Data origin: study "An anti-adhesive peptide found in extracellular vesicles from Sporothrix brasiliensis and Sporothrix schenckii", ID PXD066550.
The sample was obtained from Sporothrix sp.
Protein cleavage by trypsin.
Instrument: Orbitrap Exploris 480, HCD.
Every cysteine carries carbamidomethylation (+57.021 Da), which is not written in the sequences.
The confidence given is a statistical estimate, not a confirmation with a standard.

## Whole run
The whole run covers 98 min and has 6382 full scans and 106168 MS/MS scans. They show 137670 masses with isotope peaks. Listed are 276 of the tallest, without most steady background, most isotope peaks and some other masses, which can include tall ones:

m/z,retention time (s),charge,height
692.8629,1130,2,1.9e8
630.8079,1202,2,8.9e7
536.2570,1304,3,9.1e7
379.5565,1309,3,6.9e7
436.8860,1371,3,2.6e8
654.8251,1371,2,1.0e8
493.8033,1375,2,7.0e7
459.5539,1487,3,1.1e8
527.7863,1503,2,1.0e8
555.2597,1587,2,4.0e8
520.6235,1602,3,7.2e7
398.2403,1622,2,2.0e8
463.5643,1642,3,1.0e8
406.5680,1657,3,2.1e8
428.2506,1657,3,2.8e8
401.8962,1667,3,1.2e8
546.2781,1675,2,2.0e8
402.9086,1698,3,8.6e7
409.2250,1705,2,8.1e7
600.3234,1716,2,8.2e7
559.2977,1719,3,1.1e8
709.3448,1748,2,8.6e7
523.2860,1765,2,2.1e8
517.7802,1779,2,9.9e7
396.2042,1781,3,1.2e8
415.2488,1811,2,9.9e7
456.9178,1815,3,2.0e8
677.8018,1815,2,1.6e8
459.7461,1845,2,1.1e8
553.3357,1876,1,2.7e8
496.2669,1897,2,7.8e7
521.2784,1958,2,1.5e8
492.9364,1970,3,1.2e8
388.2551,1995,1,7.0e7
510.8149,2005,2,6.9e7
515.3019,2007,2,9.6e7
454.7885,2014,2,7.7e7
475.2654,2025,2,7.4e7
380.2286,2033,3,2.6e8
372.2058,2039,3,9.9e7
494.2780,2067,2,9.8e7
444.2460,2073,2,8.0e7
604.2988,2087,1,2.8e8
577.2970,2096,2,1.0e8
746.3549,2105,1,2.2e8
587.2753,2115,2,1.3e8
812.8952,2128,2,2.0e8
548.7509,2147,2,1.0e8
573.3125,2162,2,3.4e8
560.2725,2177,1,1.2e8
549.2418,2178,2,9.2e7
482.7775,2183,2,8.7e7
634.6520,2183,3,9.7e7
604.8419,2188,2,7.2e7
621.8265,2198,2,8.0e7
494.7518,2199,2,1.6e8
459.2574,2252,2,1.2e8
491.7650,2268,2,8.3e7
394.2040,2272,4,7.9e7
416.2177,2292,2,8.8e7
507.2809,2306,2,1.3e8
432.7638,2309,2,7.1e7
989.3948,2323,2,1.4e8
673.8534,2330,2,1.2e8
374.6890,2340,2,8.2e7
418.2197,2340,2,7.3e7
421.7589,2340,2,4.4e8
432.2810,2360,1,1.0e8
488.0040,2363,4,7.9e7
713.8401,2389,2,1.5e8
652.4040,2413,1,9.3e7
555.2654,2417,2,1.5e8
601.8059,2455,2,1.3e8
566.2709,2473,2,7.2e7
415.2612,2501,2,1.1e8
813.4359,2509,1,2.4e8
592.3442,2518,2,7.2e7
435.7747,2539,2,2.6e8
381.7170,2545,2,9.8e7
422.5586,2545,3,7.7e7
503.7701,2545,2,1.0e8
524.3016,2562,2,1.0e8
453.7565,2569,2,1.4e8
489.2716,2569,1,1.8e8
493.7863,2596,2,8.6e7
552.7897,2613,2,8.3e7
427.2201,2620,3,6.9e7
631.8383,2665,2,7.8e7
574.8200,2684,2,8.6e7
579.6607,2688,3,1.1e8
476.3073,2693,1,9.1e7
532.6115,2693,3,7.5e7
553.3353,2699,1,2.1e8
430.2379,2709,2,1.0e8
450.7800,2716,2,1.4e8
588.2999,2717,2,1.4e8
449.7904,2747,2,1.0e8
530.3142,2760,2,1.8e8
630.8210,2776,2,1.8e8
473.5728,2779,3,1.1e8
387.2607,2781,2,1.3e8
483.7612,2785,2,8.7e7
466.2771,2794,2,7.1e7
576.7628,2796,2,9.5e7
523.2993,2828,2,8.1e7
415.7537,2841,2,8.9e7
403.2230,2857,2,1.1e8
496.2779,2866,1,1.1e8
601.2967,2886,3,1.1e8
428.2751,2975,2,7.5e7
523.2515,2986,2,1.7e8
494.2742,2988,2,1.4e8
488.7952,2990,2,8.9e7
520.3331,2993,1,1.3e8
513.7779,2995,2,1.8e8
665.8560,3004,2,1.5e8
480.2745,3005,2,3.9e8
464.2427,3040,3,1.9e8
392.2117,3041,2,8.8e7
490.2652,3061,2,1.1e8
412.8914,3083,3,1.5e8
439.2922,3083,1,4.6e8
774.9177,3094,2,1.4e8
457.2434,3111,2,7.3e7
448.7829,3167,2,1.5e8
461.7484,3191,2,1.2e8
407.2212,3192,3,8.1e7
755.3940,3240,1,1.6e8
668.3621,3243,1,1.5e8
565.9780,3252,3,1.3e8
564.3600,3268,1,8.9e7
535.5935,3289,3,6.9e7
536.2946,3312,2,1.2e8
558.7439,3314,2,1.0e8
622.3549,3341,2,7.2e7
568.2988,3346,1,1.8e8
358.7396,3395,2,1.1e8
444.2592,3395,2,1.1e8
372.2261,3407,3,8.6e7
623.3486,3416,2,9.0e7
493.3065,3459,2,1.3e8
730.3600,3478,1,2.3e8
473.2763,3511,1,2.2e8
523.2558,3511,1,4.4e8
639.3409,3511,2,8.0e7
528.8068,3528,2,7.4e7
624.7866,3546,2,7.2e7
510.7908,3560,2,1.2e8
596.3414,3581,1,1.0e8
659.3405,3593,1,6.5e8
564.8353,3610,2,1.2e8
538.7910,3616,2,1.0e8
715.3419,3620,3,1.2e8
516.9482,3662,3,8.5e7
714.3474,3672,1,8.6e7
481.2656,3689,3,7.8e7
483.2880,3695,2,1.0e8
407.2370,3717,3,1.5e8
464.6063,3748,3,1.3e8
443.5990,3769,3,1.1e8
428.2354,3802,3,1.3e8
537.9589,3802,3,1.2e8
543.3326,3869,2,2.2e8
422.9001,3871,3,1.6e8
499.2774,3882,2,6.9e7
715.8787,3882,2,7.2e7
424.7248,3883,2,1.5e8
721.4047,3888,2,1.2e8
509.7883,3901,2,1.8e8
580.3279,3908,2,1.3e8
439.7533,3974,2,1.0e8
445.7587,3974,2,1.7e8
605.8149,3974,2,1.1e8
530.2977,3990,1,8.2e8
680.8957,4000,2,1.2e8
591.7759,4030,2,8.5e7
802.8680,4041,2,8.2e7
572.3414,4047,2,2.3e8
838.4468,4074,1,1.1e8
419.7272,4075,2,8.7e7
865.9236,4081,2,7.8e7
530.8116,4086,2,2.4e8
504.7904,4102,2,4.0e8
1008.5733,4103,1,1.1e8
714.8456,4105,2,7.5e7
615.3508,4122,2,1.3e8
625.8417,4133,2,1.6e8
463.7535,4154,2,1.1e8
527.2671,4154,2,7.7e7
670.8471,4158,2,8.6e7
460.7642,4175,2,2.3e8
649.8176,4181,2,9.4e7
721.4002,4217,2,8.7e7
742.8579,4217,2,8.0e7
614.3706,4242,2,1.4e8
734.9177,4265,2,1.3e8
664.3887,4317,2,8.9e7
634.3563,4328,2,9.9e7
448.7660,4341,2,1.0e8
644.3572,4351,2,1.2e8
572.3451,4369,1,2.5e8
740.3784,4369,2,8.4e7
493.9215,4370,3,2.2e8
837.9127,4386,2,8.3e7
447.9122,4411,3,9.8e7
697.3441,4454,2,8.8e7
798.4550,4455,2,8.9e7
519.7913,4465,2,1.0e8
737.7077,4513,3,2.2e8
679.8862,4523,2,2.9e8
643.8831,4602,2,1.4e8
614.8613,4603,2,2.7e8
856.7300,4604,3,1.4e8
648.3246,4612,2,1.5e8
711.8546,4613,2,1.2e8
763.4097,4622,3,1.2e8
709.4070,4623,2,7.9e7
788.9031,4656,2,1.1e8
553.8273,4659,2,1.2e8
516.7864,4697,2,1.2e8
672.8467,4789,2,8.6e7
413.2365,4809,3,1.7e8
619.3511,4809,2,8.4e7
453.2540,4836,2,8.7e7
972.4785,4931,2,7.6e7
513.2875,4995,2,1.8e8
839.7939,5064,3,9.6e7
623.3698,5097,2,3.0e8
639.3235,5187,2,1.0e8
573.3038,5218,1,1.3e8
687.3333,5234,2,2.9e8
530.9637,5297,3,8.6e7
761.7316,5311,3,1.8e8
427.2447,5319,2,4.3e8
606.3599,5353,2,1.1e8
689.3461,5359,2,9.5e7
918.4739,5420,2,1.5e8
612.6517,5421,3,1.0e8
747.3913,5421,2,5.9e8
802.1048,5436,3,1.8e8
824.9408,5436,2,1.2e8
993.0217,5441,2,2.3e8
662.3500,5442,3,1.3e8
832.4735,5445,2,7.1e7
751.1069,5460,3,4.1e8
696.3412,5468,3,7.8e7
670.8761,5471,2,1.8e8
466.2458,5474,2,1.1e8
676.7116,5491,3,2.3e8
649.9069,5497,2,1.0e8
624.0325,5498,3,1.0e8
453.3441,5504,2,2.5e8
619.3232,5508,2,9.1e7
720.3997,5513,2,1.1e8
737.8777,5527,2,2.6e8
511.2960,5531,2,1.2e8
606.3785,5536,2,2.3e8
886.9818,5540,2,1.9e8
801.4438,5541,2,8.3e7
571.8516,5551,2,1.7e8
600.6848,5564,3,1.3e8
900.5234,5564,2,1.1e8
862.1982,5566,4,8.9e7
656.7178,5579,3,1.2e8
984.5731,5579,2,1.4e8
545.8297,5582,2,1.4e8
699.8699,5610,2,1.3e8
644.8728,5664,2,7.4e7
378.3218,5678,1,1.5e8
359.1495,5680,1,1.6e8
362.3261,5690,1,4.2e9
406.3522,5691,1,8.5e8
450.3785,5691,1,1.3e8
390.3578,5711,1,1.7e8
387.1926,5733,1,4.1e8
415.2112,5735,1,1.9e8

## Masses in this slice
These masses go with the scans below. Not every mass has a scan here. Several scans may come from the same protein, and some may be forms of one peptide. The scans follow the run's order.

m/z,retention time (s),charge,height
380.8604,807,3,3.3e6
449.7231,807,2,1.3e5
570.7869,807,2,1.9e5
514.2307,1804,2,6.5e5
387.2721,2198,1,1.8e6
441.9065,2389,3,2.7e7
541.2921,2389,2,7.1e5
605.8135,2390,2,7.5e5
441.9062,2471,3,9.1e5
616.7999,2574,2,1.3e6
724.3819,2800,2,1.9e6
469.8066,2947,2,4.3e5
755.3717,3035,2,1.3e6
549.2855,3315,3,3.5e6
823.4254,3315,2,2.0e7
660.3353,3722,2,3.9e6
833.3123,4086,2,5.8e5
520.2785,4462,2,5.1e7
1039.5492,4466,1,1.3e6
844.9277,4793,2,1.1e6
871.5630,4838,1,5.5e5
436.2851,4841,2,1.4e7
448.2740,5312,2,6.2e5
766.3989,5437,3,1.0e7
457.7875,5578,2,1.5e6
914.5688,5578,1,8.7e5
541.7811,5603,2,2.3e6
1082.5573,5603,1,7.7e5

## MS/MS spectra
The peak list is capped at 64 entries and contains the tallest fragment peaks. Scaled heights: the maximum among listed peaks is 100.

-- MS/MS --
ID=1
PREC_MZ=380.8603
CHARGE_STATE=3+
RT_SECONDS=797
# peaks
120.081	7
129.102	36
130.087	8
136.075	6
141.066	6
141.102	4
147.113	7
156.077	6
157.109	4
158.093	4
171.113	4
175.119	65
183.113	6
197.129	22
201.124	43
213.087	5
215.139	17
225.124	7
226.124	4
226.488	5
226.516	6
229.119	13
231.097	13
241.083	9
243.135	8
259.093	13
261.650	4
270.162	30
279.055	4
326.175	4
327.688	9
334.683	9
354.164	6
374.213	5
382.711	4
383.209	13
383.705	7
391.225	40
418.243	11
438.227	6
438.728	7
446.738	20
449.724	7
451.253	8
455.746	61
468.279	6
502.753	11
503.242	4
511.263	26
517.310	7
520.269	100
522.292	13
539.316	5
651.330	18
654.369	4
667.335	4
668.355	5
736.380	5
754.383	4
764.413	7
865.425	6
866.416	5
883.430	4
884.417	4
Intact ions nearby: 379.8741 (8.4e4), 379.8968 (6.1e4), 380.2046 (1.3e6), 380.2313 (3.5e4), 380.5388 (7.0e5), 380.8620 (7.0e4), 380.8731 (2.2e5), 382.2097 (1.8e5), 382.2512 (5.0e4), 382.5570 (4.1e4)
Fragment assignments: 175.119 -> y1+; 418.243 -> y3+; 517.310 -> y4+; 654.369 -> y5+; 327.688 -> y5++; 449.724 -> y7++; 243.135 -> b2+; 157.109 -> y1-H2O+; 158.093 -> y1-NH3+; 225.124 -> b2-H2O+; 215.139 -> a2+
Proposed peptide: ELDEHVKDR (prob. 98%)

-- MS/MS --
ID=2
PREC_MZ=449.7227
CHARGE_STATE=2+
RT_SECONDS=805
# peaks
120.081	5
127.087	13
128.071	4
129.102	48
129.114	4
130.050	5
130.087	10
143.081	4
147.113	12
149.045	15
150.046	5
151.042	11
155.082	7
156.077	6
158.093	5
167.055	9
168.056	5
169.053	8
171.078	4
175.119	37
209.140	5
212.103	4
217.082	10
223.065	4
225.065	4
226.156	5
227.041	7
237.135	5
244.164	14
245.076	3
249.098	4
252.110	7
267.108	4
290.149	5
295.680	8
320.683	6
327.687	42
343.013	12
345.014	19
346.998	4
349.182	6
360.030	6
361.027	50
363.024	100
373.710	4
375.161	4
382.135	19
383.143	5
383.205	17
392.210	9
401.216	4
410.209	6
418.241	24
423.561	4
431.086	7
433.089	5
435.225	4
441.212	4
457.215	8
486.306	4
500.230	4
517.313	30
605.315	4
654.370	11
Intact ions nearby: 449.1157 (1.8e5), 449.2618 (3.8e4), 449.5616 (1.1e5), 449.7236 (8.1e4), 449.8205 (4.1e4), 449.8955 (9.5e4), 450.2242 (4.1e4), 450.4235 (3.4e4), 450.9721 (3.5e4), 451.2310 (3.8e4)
Relative to scan 1, the neutral mass is about 242.13 Da lighter. The two peak together, so the shorter may have broken off the longer in the ion source. Recurring here: that scan's y1+, y3+, y4+, y5+ and y5++.
Fragment assignments: 175.119 -> y1+; 290.149 -> y2+; 418.241 -> y3+; 517.313 -> y4+; 654.370 -> y5+; 327.687 -> y5++; 392.210 -> y6++; 245.076 -> b2+; 382.135 -> b3+; 158.093 -> y1-NH3+; 401.216 -> y3-NH3+; 383.205 -> y6-H2O++; 217.082 -> a2+; 441.212 -> precursor-NH3++; 129.114 -> R immonium
Proposed peptide: DEHVKDR (prob. 99%)

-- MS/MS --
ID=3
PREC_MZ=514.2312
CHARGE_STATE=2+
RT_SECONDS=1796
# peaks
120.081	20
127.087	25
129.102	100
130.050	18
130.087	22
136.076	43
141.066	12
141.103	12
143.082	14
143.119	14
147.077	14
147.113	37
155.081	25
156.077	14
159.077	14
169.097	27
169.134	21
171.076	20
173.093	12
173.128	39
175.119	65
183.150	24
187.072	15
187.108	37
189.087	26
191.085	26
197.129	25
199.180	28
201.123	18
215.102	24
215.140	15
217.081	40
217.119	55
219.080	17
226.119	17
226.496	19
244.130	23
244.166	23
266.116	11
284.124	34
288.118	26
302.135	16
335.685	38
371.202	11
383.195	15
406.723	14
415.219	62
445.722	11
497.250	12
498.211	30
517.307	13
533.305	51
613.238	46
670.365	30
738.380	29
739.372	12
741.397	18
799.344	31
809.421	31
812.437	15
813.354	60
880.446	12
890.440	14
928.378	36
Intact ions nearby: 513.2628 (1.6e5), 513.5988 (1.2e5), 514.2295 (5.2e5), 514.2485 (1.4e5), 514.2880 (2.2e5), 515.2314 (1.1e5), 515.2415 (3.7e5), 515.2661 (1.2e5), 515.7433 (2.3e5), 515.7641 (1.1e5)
Fragment assignments: 175.119 -> y1+; 498.211 -> y3+; 613.238 -> y4+; 813.354 -> y6+; 928.378 -> y7+; 215.102 -> b2+; 302.135 -> b3+; 415.219 -> b4+; 284.124 -> b3-H2O+; 187.108 -> a2+; 136.076 -> Y immonium
Proposed peptide: VDSIDYCR (prob. 99%)

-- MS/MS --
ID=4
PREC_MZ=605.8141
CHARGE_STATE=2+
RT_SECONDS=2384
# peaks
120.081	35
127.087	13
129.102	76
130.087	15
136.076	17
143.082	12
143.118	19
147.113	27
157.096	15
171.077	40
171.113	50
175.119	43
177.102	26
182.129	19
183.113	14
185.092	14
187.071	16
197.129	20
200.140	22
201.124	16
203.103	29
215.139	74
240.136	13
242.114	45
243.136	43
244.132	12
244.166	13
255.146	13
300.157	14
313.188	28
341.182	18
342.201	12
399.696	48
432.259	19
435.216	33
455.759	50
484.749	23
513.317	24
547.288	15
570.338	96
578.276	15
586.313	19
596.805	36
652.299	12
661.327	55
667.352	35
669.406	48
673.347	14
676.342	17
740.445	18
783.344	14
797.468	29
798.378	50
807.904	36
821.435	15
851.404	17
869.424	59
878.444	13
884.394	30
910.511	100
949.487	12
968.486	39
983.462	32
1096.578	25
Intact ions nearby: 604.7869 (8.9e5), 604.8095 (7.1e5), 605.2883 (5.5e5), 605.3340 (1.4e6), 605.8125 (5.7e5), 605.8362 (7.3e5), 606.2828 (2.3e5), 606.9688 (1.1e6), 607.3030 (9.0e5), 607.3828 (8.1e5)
Fragment assignments: 175.119 -> y1+; 432.259 -> y4+; 547.288 -> y5+; 661.327 -> y6+; 798.378 -> y7+; 399.696 -> y7++; 869.424 -> y8+; 435.216 -> y8++; 968.486 -> y9+; 484.749 -> y9++; 243.136 -> b2+; 342.201 -> b3+; 851.404 -> y8-H2O+; 215.139 -> a2+; 596.805 -> precursor-H2O++
Proposed peptide: EIVAHNDLSGR (prob. 99%)

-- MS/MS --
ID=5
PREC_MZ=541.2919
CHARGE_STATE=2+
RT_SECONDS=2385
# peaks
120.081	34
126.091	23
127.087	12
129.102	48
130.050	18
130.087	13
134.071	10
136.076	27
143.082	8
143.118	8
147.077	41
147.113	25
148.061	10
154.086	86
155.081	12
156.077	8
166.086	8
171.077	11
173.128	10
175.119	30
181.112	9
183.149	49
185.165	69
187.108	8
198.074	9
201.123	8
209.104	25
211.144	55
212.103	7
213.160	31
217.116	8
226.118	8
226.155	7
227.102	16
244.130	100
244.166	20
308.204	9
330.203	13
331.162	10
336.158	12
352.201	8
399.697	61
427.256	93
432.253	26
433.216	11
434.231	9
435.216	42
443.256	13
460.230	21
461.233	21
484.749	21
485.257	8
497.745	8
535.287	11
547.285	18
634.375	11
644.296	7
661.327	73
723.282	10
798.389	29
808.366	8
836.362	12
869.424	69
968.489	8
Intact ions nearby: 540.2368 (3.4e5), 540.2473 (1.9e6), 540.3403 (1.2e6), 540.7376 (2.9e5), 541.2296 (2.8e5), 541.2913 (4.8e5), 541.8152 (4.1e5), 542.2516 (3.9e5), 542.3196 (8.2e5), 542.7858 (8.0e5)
Relative to scan 4, this peptide measures about 129.04 Da lighter. The two peak together, so the shorter may have broken off the longer in the ion source. Recurring here: scan 4's y5+, y6+, y7+, y7++, y8+, y8++, y9+ and y9++. Moved by the same mass: that scan's b3+ to 213.160 (b2+ here).
Fragment assignments: 175.119 -> y1+; 432.253 -> y4+; 547.285 -> y5+; 661.327 -> y6+; 798.389 -> y7+; 399.697 -> y7++; 869.424 -> y8+; 435.216 -> y8++; 968.489 -> y9+; 484.749 -> y9++; 213.160 -> b2+; 644.296 -> y6-NH3+; 185.165 -> a2+
Proposed peptide: IVAHNDLSGR (prob. 99%)

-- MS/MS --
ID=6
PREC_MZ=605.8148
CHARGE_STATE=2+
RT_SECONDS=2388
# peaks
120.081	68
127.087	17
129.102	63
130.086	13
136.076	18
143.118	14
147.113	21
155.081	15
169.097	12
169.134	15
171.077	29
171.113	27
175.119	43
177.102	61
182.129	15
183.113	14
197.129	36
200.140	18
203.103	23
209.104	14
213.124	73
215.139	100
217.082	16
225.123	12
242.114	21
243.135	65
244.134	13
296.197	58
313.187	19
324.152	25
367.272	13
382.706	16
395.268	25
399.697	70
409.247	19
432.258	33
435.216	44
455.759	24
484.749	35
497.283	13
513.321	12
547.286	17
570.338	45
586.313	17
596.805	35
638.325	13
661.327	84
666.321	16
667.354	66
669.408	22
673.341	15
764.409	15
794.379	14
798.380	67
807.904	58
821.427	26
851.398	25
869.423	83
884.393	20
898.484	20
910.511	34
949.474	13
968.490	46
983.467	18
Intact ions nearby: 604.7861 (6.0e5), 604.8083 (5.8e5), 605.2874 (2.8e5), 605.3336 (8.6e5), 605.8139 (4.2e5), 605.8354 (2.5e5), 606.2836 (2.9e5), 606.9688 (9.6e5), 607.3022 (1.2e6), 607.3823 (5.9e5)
The same precursor as scan 4 and at about the same time. Shared peaks include that scan's y5+, y6+, y7+, y7++, y8+, y8++, y9+ and y9++.
Fragment assignments: 175.119 -> y1+; 432.258 -> y4+; 547.286 -> y5+; 661.327 -> y6+; 798.380 -> y7+; 399.697 -> y7++; 869.423 -> y8+; 435.216 -> y8++; 968.490 -> y9+; 484.749 -> y9++; 243.135 -> b2+; 225.123 -> b2-H2O+; 215.139 -> a2+; 596.805 -> precursor-H2O++
Proposed peptide: EIVAHNDLSGR (prob. 99%)

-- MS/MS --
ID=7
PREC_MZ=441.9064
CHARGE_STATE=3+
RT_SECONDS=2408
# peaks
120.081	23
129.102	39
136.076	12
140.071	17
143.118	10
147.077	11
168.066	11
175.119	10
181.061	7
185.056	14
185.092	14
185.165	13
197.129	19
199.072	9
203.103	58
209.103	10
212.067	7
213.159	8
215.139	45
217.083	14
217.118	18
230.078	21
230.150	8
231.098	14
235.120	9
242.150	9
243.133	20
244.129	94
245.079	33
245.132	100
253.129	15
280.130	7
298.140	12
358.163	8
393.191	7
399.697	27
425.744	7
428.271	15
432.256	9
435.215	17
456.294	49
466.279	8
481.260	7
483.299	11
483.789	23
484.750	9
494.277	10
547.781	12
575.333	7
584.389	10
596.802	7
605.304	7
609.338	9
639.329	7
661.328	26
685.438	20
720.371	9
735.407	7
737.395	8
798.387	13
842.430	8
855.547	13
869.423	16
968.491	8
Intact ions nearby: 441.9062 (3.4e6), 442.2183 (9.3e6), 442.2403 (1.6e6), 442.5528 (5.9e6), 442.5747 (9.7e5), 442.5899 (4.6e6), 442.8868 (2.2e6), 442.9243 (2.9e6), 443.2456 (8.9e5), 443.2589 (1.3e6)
Against scan 6, this peptide measures about 113.08 Da heavier. The two peak together, so the shorter may have broken off the longer in the ion source. Recurring here: scan 6's y4+, y6+, y7+, y7++, y8+, y8++, y9+ and y9++.
Fragment assignments: 175.119 -> y1+; 432.256 -> y4+; 661.328 -> y6+; 798.387 -> y7+; 399.697 -> y7++; 869.423 -> y8+; 435.215 -> y8++; 968.491 -> y9+; 484.750 -> y9++; 243.133 -> b2+; 596.802 -> y11-H2O++; 215.139 -> a2+
Proposed peptide: IEIVAHNDLSGR (prob. 99%)

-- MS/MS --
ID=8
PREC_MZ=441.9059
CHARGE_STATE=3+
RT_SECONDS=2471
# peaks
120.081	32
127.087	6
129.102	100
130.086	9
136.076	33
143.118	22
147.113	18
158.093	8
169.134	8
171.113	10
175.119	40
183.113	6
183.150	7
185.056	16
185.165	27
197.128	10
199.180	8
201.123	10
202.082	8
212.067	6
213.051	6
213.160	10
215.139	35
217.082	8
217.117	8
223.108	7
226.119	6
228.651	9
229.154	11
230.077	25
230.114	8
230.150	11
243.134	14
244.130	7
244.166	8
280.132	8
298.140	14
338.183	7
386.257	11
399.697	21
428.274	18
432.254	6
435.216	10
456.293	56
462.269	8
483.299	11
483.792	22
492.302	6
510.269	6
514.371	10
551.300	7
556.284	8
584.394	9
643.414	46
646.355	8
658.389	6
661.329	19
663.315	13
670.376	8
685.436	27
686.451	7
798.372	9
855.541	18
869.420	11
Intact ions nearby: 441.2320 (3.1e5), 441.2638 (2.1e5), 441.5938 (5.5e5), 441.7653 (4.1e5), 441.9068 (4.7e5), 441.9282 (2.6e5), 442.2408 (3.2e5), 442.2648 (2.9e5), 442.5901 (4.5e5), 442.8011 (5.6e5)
The same precursor as scan 7. Shared peaks include that scan's b2+, y1+, y4+, y6+, y7+, y7++, y8+ and y8++.
Fragment assignments: 175.119 -> y1+; 432.254 -> y4+; 661.329 -> y6+; 798.372 -> y7+; 399.697 -> y7++; 869.420 -> y8+; 435.216 -> y8++; 243.134 -> b2+; 158.093 -> y1-NH3+; 215.139 -> a2+
Proposed peptide: IEIVAHNDLSGR (prob. 99%)

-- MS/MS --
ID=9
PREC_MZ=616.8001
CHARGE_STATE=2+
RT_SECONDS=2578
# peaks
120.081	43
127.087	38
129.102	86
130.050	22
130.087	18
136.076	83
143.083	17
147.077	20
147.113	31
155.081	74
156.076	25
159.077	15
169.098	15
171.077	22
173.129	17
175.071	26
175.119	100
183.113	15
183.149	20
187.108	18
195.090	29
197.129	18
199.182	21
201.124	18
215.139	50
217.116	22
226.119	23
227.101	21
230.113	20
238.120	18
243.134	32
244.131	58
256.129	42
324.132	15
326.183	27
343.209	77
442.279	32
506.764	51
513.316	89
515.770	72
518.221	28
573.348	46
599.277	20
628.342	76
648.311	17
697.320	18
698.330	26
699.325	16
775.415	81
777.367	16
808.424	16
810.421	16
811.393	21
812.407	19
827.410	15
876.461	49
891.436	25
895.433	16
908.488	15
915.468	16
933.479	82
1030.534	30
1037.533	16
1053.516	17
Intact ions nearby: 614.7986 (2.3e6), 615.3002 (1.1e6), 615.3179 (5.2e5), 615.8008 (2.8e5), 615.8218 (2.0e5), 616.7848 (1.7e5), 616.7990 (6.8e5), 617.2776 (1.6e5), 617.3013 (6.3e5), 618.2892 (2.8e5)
Fragment assignments: 175.119 -> y1+; 343.209 -> y3+; 442.279 -> y4+; 513.316 -> y5+; 628.342 -> y6+; 775.415 -> y7+; 876.461 -> y8+; 933.479 -> y9+; 1030.534 -> y10+; 515.770 -> y10++; 326.183 -> y3-NH3+; 915.468 -> y9-H2O+; 506.764 -> y10-H2O++; 175.071 -> a2+; 238.120 -> internal-PGT-H2O; 256.129 -> internal-PGT; 120.081 -> F immonium
Proposed peptide: DSPGTFDAVPAR (prob. 99%)

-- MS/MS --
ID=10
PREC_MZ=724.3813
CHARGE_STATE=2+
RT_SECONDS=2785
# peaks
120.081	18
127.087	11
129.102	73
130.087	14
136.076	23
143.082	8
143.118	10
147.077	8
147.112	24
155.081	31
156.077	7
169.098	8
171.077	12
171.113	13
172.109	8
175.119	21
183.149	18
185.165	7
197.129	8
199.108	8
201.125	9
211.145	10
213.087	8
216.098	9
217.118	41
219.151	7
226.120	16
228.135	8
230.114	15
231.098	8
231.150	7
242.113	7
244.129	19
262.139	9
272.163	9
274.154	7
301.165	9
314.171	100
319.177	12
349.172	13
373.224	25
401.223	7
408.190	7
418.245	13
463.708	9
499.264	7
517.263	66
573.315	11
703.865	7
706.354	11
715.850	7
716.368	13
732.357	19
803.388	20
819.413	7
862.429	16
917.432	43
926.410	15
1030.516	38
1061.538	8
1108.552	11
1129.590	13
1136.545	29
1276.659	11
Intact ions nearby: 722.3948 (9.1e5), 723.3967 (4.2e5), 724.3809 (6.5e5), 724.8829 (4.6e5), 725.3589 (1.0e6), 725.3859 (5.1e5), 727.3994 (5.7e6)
Fragment assignments: 147.112 -> y1+; 262.139 -> y2+; 349.172 -> y3+; 517.263 -> y5+; 732.357 -> y7+; 803.388 -> y8+; 917.432 -> y9+; 1030.516 -> y10+; 1129.590 -> y11+; 1276.659 -> y12+; 172.109 -> b1+; 319.177 -> b2+; 418.245 -> b3+; 129.102 -> y1-H2O+; 130.087 -> y1-NH3+; 244.129 -> y2-H2O+; 301.165 -> b2-H2O+; 401.223 -> b3-NH3+; 120.081 -> F immonium
Proposed peptide: (carb)-KFVINASQPASDK (prob. 90%)

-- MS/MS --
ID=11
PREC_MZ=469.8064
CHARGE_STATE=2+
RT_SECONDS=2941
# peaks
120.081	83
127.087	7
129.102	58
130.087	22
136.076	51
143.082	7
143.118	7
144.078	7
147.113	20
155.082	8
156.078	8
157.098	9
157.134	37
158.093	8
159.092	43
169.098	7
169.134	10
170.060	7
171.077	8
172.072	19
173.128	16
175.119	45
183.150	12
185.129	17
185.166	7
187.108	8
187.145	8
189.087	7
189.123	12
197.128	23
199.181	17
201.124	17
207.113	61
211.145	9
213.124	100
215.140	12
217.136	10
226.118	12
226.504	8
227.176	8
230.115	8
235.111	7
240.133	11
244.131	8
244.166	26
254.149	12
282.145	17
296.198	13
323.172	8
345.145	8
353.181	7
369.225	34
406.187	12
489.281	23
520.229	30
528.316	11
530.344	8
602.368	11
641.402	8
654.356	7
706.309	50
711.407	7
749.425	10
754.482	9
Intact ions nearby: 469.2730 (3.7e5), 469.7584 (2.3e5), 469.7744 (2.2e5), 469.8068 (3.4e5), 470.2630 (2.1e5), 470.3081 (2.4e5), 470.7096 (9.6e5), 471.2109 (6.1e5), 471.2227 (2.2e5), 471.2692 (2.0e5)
Fragment assignments: 147.113 -> y1+; 244.166 -> y2+; 528.316 -> y5+; 641.402 -> y6+; 754.482 -> y7+; 185.129 -> b2+; 129.102 -> y1-H2O+; 130.087 -> y1-NH3+; 157.134 -> a2+
Proposed peptide: AILLVANPK (prob. 99%)

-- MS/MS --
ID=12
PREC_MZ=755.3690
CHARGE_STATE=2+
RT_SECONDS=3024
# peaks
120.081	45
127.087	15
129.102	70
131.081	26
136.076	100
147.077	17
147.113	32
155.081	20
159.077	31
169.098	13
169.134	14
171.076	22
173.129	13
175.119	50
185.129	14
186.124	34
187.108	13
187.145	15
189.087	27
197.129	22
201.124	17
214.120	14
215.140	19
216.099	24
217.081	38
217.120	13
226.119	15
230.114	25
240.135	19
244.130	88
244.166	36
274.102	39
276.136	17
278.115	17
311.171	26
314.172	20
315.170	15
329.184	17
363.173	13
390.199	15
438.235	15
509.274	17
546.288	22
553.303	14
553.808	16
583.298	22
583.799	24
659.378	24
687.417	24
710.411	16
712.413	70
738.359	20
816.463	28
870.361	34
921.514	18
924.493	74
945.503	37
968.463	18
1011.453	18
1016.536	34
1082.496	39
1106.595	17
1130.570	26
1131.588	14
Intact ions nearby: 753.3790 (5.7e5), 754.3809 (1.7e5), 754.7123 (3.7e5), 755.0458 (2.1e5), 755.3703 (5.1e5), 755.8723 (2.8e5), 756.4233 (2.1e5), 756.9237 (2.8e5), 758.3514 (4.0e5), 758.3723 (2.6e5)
Fragment assignments: nothing assigned
Proposed peptide: unassigned

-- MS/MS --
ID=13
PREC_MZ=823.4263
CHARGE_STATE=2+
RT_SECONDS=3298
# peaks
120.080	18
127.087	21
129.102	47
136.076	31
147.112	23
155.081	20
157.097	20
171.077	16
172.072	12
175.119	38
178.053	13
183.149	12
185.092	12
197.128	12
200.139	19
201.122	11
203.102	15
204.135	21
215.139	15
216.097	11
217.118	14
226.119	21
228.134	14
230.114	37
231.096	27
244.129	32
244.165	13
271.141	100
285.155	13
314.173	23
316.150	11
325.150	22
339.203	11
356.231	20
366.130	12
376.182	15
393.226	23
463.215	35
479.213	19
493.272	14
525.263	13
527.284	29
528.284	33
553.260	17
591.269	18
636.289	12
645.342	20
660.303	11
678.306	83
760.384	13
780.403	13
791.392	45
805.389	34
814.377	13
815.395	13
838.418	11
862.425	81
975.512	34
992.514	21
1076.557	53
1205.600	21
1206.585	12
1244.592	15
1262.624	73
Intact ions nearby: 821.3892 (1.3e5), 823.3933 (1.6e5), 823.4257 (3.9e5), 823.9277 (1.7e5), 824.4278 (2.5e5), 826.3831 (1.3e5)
Fragment assignments: 147.112 -> y1+; 204.135 -> y2+; 376.182 -> y4+; 463.215 -> y5+; 591.269 -> y6+; 678.306 -> y7+; 791.392 -> y8+; 862.425 -> y9+; 975.512 -> y10+; 1076.557 -> y11+; 1205.600 -> y12+; 1262.624 -> y13+; 157.097 -> b2+; 271.141 -> b3+; 553.260 -> b6-NH3+; 129.102 -> a2+; 172.072 -> internal-GN; 197.128 -> internal-TI-H2O; 200.139 -> internal-NL-CO; 201.122 -> internal-IS; 203.102 -> internal-ET-CO; 215.139 -> internal-TI; 216.097 -> internal-SQ; 228.134 -> internal-NL; 231.096 -> internal-ET; 285.155 -> internal-GNL
Proposed peptide: VGNLGETIAISQSGDGK (prob. 99%)

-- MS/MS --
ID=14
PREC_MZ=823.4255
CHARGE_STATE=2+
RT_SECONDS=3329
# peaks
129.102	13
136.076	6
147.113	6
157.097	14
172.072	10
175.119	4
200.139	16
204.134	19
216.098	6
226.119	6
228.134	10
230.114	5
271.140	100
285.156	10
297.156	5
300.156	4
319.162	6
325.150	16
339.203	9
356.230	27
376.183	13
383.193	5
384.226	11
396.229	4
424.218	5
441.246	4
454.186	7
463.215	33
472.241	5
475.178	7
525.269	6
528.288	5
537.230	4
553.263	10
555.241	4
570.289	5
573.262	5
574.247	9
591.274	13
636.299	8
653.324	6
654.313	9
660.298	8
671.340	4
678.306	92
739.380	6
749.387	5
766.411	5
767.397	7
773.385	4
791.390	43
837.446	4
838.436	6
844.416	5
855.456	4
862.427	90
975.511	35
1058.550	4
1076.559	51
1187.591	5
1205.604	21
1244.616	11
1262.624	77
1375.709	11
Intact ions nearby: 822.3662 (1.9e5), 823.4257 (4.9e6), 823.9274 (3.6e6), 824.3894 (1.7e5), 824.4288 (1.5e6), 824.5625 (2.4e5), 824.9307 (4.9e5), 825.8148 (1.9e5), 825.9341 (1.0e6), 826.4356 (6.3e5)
Same precursor as scan 13. The peaks in common include that scan's y6+, y7+, y8+, y9+, y10+, y11+, y12+ and y13+.
Fragment assignments: 147.113 -> y1+; 204.134 -> y2+; 319.162 -> y3+; 376.183 -> y4+; 463.215 -> y5+; 591.274 -> y6+; 678.306 -> y7+; 791.390 -> y8+; 862.427 -> y9+; 975.511 -> y10+; 1076.559 -> y11+; 1205.604 -> y12+; 1262.624 -> y13+; 1375.709 -> y14+; 157.097 -> b2+; 271.140 -> b3+; 384.226 -> b4+; 441.246 -> b5+; 570.289 -> b6+; 671.340 -> b7+; 855.456 -> b9+; 573.262 -> y6-H2O+; 574.247 -> y6-NH3+; 660.298 -> y7-H2O+; 773.385 -> y8-H2O+; 844.416 -> y9-H2O+; 1058.550 -> y11-H2O+; 1187.591 -> y12-H2O+; 1244.616 -> y13-H2O+; 424.218 -> b5-NH3+; 553.263 -> b6-NH3+; 653.324 -> b7-H2O+; 654.313 -> b7-NH3+; 766.411 -> b8-H2O+; 767.397 -> b8-NH3+; 837.446 -> b9-H2O+; 838.436 -> b9-NH3+; 129.102 -> a2+; 356.230 -> a4+; 172.072 -> internal-GN; 200.139 -> internal-NL-CO; 216.098 -> internal-SQ; 228.134 -> internal-NL; 285.156 -> internal-GNL; 300.156 -> internal-LGE
Proposed peptide: VGNLGETIAISQSGDGK (prob. 99%)

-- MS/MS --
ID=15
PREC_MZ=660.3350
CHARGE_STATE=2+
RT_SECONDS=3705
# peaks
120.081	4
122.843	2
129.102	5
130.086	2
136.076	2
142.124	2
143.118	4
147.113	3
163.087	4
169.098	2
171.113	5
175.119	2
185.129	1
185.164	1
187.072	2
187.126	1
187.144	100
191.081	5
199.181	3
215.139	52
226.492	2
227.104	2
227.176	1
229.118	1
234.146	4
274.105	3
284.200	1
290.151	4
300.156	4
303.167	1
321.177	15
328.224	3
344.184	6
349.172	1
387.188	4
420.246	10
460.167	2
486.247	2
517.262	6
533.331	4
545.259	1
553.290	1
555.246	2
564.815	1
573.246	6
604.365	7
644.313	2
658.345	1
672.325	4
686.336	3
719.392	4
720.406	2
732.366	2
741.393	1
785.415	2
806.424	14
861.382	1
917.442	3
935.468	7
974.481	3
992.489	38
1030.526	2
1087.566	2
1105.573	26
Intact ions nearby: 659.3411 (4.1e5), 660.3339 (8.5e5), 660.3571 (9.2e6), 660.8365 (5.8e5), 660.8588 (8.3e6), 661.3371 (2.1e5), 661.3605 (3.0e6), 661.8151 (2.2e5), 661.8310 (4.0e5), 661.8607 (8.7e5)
Fragment assignments: 147.113 -> y1+; 349.172 -> y3+; 517.262 -> y5+; 732.366 -> y7+; 917.442 -> y9+; 1030.526 -> y10+; 191.081 -> b1+; 290.151 -> b2+; 129.102 -> y1-H2O+; 130.086 -> y1-NH3+; 163.087 -> a1+; 120.081 -> F immonium
Proposed peptide: (carb)-FVINASQPASDK (prob. 40%)

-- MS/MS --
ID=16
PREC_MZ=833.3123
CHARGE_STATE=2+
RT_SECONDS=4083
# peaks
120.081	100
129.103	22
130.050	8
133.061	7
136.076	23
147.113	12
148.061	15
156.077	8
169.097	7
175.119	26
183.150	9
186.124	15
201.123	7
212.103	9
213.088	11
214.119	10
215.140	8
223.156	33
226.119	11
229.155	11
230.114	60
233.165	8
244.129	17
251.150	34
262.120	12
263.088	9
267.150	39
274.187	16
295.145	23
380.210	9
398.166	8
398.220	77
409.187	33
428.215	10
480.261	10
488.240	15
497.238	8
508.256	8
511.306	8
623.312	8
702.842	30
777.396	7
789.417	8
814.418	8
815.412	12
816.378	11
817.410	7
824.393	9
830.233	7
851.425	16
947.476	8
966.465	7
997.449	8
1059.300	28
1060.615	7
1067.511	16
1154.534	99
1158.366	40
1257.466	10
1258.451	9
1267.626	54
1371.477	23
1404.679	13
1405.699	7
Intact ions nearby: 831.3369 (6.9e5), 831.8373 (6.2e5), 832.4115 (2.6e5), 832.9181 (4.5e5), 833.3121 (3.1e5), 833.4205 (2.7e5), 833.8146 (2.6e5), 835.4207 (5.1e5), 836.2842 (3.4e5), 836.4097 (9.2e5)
Fragment assignments: 148.061 -> y1+; 263.088 -> y2+; 830.233 -> y7+; 1059.300 -> y9+; 1158.366 -> y10+; 1371.477 -> y12+; 295.145 -> b2+; 409.187 -> b3+; 508.256 -> b4+; 130.050 -> y1-H2O+; 267.150 -> a2+; 480.261 -> a4+; 428.215 -> internal-VVND; 120.081 -> F immonium
Proposed peptide: FFNVVNDDDAEDDE with a sodium ion in place of a proton (+21.982 Da) (unlocalised) (prob. 90%)

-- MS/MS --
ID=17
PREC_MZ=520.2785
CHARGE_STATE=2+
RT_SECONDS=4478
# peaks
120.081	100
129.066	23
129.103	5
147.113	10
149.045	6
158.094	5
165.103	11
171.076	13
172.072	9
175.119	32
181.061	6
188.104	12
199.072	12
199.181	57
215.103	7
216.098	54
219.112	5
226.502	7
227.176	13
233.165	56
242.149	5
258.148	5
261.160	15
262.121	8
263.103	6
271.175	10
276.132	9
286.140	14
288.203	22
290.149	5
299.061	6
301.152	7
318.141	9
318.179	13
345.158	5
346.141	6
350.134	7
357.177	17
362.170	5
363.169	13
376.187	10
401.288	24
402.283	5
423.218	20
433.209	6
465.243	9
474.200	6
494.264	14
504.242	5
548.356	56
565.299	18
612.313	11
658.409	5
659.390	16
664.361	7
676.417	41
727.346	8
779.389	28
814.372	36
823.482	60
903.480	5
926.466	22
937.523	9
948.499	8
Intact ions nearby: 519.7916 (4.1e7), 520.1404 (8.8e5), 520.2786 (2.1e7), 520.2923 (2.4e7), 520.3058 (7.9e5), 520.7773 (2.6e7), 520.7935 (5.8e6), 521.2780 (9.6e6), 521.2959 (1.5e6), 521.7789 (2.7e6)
Fragment assignments: 147.113 -> y1+; 423.218 -> y3+; 494.264 -> y4+; 565.299 -> y5+; 664.361 -> y6+; 779.389 -> y7+; 926.466 -> y8+; 261.160 -> b2+; 376.187 -> b3+; 129.103 -> y1-H2O+; 258.148 -> y2-H2O+; 233.165 -> a2+; 242.149 -> internal-VAA; 286.140 -> internal-DVA; 290.149 -> internal-AAF; 357.177 -> internal-DVAA; 362.170 -> internal-FDV; 433.209 -> internal-FDVA; 120.081 -> F immonium
Proposed peptide: IFDVAAFEK (prob. 99%)

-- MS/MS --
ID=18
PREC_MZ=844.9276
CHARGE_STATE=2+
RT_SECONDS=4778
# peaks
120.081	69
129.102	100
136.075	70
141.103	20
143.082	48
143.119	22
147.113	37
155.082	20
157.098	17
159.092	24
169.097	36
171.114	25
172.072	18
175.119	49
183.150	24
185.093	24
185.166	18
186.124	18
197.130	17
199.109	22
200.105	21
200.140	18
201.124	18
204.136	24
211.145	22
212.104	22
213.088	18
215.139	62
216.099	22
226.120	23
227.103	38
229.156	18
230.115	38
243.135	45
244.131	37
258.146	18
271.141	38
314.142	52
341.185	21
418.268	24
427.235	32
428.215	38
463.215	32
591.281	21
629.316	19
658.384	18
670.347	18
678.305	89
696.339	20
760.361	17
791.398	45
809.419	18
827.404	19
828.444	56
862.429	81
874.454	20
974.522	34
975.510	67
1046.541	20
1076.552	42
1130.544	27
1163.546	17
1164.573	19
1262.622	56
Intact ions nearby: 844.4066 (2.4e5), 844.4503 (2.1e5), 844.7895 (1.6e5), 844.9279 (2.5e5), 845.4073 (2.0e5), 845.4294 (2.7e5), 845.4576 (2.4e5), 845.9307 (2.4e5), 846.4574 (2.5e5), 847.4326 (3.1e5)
Against scan 13, this peptide measures about 43.00 Da heavier. The peaks in common include that scan's y5+, y6+, y7+, y8+, y9+, y10+, y11+ and y13+. Moved by the same mass: that scan's b2+ to 200.105, b3+ to 314.142.
Fragment assignments: 147.113 -> y1+; 204.136 -> y2+; 463.215 -> y5+; 591.281 -> y6+; 678.305 -> y7+; 791.398 -> y8+; 862.429 -> y9+; 975.510 -> y10+; 1076.552 -> y11+; 1262.622 -> y13+; 143.082 -> b1+; 200.105 -> b2+; 314.142 -> b3+; 427.235 -> b4+; 129.102 -> y1-H2O+; 186.124 -> y2-H2O+; 696.339 -> b7-H2O+; 809.419 -> b8-H2O+
Proposed peptide: (carb)-VGNLGETIAISQSGDGK (prob. 75%)

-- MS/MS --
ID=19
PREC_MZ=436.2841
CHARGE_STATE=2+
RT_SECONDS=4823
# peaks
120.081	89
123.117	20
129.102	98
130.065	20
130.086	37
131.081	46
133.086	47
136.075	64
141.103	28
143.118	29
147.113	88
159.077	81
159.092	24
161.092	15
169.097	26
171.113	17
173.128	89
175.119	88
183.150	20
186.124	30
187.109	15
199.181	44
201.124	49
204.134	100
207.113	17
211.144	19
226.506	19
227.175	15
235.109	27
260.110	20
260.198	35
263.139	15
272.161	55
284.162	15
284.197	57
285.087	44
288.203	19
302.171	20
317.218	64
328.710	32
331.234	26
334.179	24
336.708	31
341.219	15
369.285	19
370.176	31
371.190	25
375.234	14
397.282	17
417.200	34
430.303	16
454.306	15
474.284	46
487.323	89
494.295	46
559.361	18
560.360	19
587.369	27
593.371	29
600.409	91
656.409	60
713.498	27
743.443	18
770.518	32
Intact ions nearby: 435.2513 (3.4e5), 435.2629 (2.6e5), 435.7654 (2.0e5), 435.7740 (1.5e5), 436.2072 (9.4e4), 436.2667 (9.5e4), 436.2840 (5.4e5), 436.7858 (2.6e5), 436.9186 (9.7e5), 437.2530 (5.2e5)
Fragment assignments: 147.113 -> y1+; 204.134 -> y2+; 317.218 -> y3+; 430.303 -> y4+; 487.323 -> y5+; 600.409 -> y6+; 713.498 -> y7+; 770.518 -> y8+; 159.077 -> b2+; 272.161 -> b3+; 129.102 -> y1-H2O+; 130.086 -> y1-NH3+; 186.124 -> y2-H2O+; 187.109 -> y2-NH3+; 131.081 -> a2+; 284.197 -> internal-GLL; 341.219 -> internal-GLLG; 397.282 -> internal-LLGL
Proposed peptide: TGLLGLIGK (prob. 99%)

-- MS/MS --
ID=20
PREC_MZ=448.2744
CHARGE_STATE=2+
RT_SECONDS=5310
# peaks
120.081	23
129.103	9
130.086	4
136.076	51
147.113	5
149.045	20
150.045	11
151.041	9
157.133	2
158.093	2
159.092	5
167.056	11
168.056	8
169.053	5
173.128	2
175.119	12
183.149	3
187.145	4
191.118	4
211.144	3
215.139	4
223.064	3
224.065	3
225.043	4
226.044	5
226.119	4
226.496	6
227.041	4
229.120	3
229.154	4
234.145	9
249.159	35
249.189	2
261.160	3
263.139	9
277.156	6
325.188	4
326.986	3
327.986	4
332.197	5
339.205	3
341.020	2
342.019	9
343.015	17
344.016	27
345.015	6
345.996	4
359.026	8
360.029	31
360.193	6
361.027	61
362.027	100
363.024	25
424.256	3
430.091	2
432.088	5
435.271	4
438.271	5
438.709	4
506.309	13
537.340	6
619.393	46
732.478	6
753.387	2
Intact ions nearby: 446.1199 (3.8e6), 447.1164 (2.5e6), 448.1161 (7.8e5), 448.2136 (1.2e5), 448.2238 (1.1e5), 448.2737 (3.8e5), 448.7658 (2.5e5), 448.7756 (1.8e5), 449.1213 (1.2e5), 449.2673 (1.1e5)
Fragment assignments: 175.119 -> y1+; 435.271 -> y3+; 506.309 -> y4+; 619.393 -> y5+; 732.478 -> y6+; 277.156 -> b2+; 158.093 -> y1-NH3+; 249.159 -> a2+; 332.197 -> internal-LAF; 120.081 -> F immonium; 136.076 -> Y immonium
Proposed peptide: YILAFLR (prob. 98%)

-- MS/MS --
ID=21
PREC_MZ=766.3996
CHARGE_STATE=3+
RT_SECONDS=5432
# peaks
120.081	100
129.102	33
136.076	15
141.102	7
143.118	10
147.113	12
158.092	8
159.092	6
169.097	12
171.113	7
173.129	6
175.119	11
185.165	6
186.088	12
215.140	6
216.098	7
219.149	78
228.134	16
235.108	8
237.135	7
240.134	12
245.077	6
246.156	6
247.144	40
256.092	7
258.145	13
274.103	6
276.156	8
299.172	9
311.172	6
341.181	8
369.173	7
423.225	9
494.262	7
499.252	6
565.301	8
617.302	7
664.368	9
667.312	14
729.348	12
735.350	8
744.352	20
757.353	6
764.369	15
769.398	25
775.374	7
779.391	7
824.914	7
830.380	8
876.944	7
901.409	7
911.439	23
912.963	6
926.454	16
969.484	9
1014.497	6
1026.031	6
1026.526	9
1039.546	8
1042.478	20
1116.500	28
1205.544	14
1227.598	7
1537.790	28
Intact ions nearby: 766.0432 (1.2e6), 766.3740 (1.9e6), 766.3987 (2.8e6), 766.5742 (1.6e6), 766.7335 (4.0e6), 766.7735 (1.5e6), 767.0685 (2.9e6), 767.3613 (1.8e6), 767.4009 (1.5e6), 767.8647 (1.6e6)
Against scan 17, the neutral mass is about 1257.63 Da heavier. Recurring here: scan 17's y1+, y3+, y4+, y5+, y6+, y7+ and y8+.
Fragment assignments: 147.113 -> y1+; 276.156 -> y2+; 423.225 -> y3+; 494.262 -> y4+; 565.301 -> y5+; 664.368 -> y6+; 779.391 -> y7+; 926.454 -> y8+; 1039.546 -> y9+; 1537.790 -> y14+; 769.398 -> y14++; 876.944 -> y16++; 969.484 -> y18++; 1026.031 -> y19++; 247.144 -> b2+; 129.102 -> y1-H2O+; 258.145 -> y2-H2O+; 824.914 -> y15-NH3++; 219.149 -> a2+; 141.102 -> internal-PA-CO; 158.092 -> internal-NA-CO; 169.097 -> internal-PA; 186.088 -> internal-NA; 216.098 -> internal-SQ; 228.134 -> internal-IN; 256.092 -> internal-ASD-H2O; 274.103 -> internal-ASD; 299.172 -> internal-INA; 499.252 -> internal-PASDK; 120.081 -> F immonium; 1026.526 -> y19++ isotope
Proposed peptide: FVINASQPASDKIFDVAAFEK (prob. 99%)
Probably co-isolated: GLSAYMFFANEQR, charge 2, m/z 767.36; its peaks: 171.113 -> b2+; 175.119 -> y1+; 617.302 -> y5+; 764.369 -> y6+; 911.439 -> y7+; 1042.478 -> y8+; 1205.544 -> y9+

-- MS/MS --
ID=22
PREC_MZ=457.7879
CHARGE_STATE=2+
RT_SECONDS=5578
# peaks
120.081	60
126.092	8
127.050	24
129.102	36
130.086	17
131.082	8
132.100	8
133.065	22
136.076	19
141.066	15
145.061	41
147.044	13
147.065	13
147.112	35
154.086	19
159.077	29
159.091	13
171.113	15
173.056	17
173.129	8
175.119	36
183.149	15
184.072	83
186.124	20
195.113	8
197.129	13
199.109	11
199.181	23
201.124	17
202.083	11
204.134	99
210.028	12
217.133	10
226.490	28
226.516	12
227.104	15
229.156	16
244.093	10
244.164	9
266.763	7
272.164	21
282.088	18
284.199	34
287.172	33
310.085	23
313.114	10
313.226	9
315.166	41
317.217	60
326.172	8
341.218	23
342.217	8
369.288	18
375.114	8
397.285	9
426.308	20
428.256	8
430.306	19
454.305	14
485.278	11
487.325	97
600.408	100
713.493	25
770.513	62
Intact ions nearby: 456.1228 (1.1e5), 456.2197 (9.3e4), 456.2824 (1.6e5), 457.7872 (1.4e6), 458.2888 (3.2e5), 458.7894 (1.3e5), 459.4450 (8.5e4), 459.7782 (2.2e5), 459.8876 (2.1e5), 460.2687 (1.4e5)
Relative to scan 19, this peptide measures about 43.01 Da heavier. Recurring here: that scan's y1+, y2+, y3+, y4+, y5+, y6+, y7+ and y8+. Shifted by that mass: that scan's b2+ to 202.083, b3+ to 315.166.
Fragment assignments: 147.112 -> y1+; 204.134 -> y2+; 317.217 -> y3+; 430.306 -> y4+; 487.325 -> y5+; 244.164 -> y5++; 600.408 -> y6+; 713.493 -> y7+; 770.513 -> y8+; 145.061 -> b1+; 202.083 -> b2+; 315.166 -> b3+; 428.256 -> b4+; 485.278 -> b5+; 129.102 -> y1-H2O+; 130.086 -> y1-NH3+; 186.124 -> y2-H2O+; 184.072 -> b2-H2O+; 287.172 -> a3+; 171.113 -> internal-GL; 284.199 -> internal-GLL; 341.218 -> internal-GLLG
Proposed peptide: (carb)-TGLLGLIGK (prob. 90%)

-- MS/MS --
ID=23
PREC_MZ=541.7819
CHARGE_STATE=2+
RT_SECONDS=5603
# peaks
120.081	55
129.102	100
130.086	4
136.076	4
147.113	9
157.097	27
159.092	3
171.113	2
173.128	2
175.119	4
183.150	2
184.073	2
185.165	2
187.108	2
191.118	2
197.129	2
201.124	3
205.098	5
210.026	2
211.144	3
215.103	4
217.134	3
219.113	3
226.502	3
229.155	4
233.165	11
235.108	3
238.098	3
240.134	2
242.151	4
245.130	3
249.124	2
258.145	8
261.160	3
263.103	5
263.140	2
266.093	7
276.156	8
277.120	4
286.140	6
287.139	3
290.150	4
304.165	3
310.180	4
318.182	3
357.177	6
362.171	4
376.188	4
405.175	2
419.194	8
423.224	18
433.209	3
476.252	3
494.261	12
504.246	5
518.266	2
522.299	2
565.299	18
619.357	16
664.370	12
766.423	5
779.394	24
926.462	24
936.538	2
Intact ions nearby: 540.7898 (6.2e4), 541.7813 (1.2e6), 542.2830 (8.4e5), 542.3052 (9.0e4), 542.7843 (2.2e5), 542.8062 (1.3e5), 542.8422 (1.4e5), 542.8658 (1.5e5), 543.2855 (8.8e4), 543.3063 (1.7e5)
Against scan 17, this peptide measures about 43.01 Da heavier. The peaks in common include that scan's y1+, y3+, y4+, y5+, y6+, y7+ and y8+. Shifted by that mass: that scan's b2+ to 304.165, b3+ to 419.194.
Fragment assignments: 147.113 -> y1+; 276.156 -> y2+; 423.224 -> y3+; 494.261 -> y4+; 565.299 -> y5+; 664.370 -> y6+; 779.394 -> y7+; 926.462 -> y8+; 157.097 -> b1+; 304.165 -> b2+; 419.194 -> b3+; 518.266 -> b4+; 130.086 -> y1-NH3+; 258.145 -> y2-H2O+; 476.252 -> y4-H2O+; 129.102 -> a1+; 171.113 -> internal-VA; 187.108 -> internal-DV-CO; 191.118 -> internal-AF-CO; 215.103 -> internal-DV; 219.113 -> internal-AF; 235.108 -> internal-FD-CO; 242.151 -> internal-VAA; 249.124 -> internal-FE-CO; 263.103 -> internal-FD; 277.120 -> internal-FE; 286.140 -> internal-DVA; 290.150 -> internal-AAF; 357.177 -> internal-DVAA; 362.171 -> internal-FDV; 433.209 -> internal-FDVA; 120.081 -> F immonium
Proposed peptide: (carb)-IFDVAAFEK (prob. 85%)

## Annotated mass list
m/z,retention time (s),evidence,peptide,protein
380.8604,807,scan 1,ELDEHVKDR,PHM7
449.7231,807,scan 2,DEHVKDR,PHM7
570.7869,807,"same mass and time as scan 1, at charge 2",ELDEHVKDR,PHM7
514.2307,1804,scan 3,VDSIDYCR,PHM7
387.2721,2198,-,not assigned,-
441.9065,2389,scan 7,IEIVAHNDLSGR,rpl22
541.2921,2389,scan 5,IVAHNDLSGR,rpl22
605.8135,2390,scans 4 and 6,EIVAHNDLSGR,rpl22
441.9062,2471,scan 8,IEIVAHNDLSGR,rpl22
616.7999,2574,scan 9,DSPGTFDAVPAR,Jacalin-type lectin domain-containing protein (A0ABP0CJ47)
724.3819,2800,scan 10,(carb)-KFVINASQPASDK,rpl22
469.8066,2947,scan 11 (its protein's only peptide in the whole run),AILLVANPK,EFR3 (rests on one peptide)
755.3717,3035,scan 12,not assigned,-
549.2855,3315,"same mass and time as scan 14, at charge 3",VGNLGETIAISQSGDGK,rpl22
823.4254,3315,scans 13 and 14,VGNLGETIAISQSGDGK,rpl22
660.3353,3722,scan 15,(carb)-FVINASQPASDK (only a guess),"rpl22, if the peptide is right"
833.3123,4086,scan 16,"FFNVVNDDDAEDDE plus a sodium ion in place of a proton (+21.982 Da), site not determined",rpl22
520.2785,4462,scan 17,IFDVAAFEK,rpl22
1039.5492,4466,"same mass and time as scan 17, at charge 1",IFDVAAFEK,rpl22
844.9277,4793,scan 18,(carb)-VGNLGETIAISQSGDGK (uncertain),"rpl22, if the peptide is right"
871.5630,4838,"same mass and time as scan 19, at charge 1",TGLLGLIGK,PHM7
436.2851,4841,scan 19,TGLLGLIGK,PHM7
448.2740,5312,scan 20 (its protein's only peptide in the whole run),YILAFLR,AB hydrolase-1 domain-containing protein (A0ABP0B1G5) (rests on one peptide)
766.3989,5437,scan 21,FVINASQPASDKIFDVAAFEK,rpl22
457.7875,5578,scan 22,(carb)-TGLLGLIGK,PHM7
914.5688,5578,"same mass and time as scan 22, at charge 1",(carb)-TGLLGLIGK,PHM7
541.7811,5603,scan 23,(carb)-IFDVAAFEK,rpl22
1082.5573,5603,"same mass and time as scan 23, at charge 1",(carb)-IFDVAAFEK,rpl22

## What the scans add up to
- Scans 1, 2, 3, 19 and 22: 4 peptides of Phosphate metabolism protein 7 (PHM7, A0ABP0B1L1, Sporothrix eucalyptigena). These scans cover residues 225-233, 297-305 and 307-314 of its 916 residues.
- Scans 4, 5, 6, 7, 8, 10, 13, 14, 16, 17, 21 and 23: 8 peptides of 60S ribosomal protein L22 (rpl22, A0ABP0AK44, Sporothrix eucalyptigena). These scans cover residues 17-38, 50-78 and 111-124 of its 124 residues. Scans 15 and 18 may belong here too.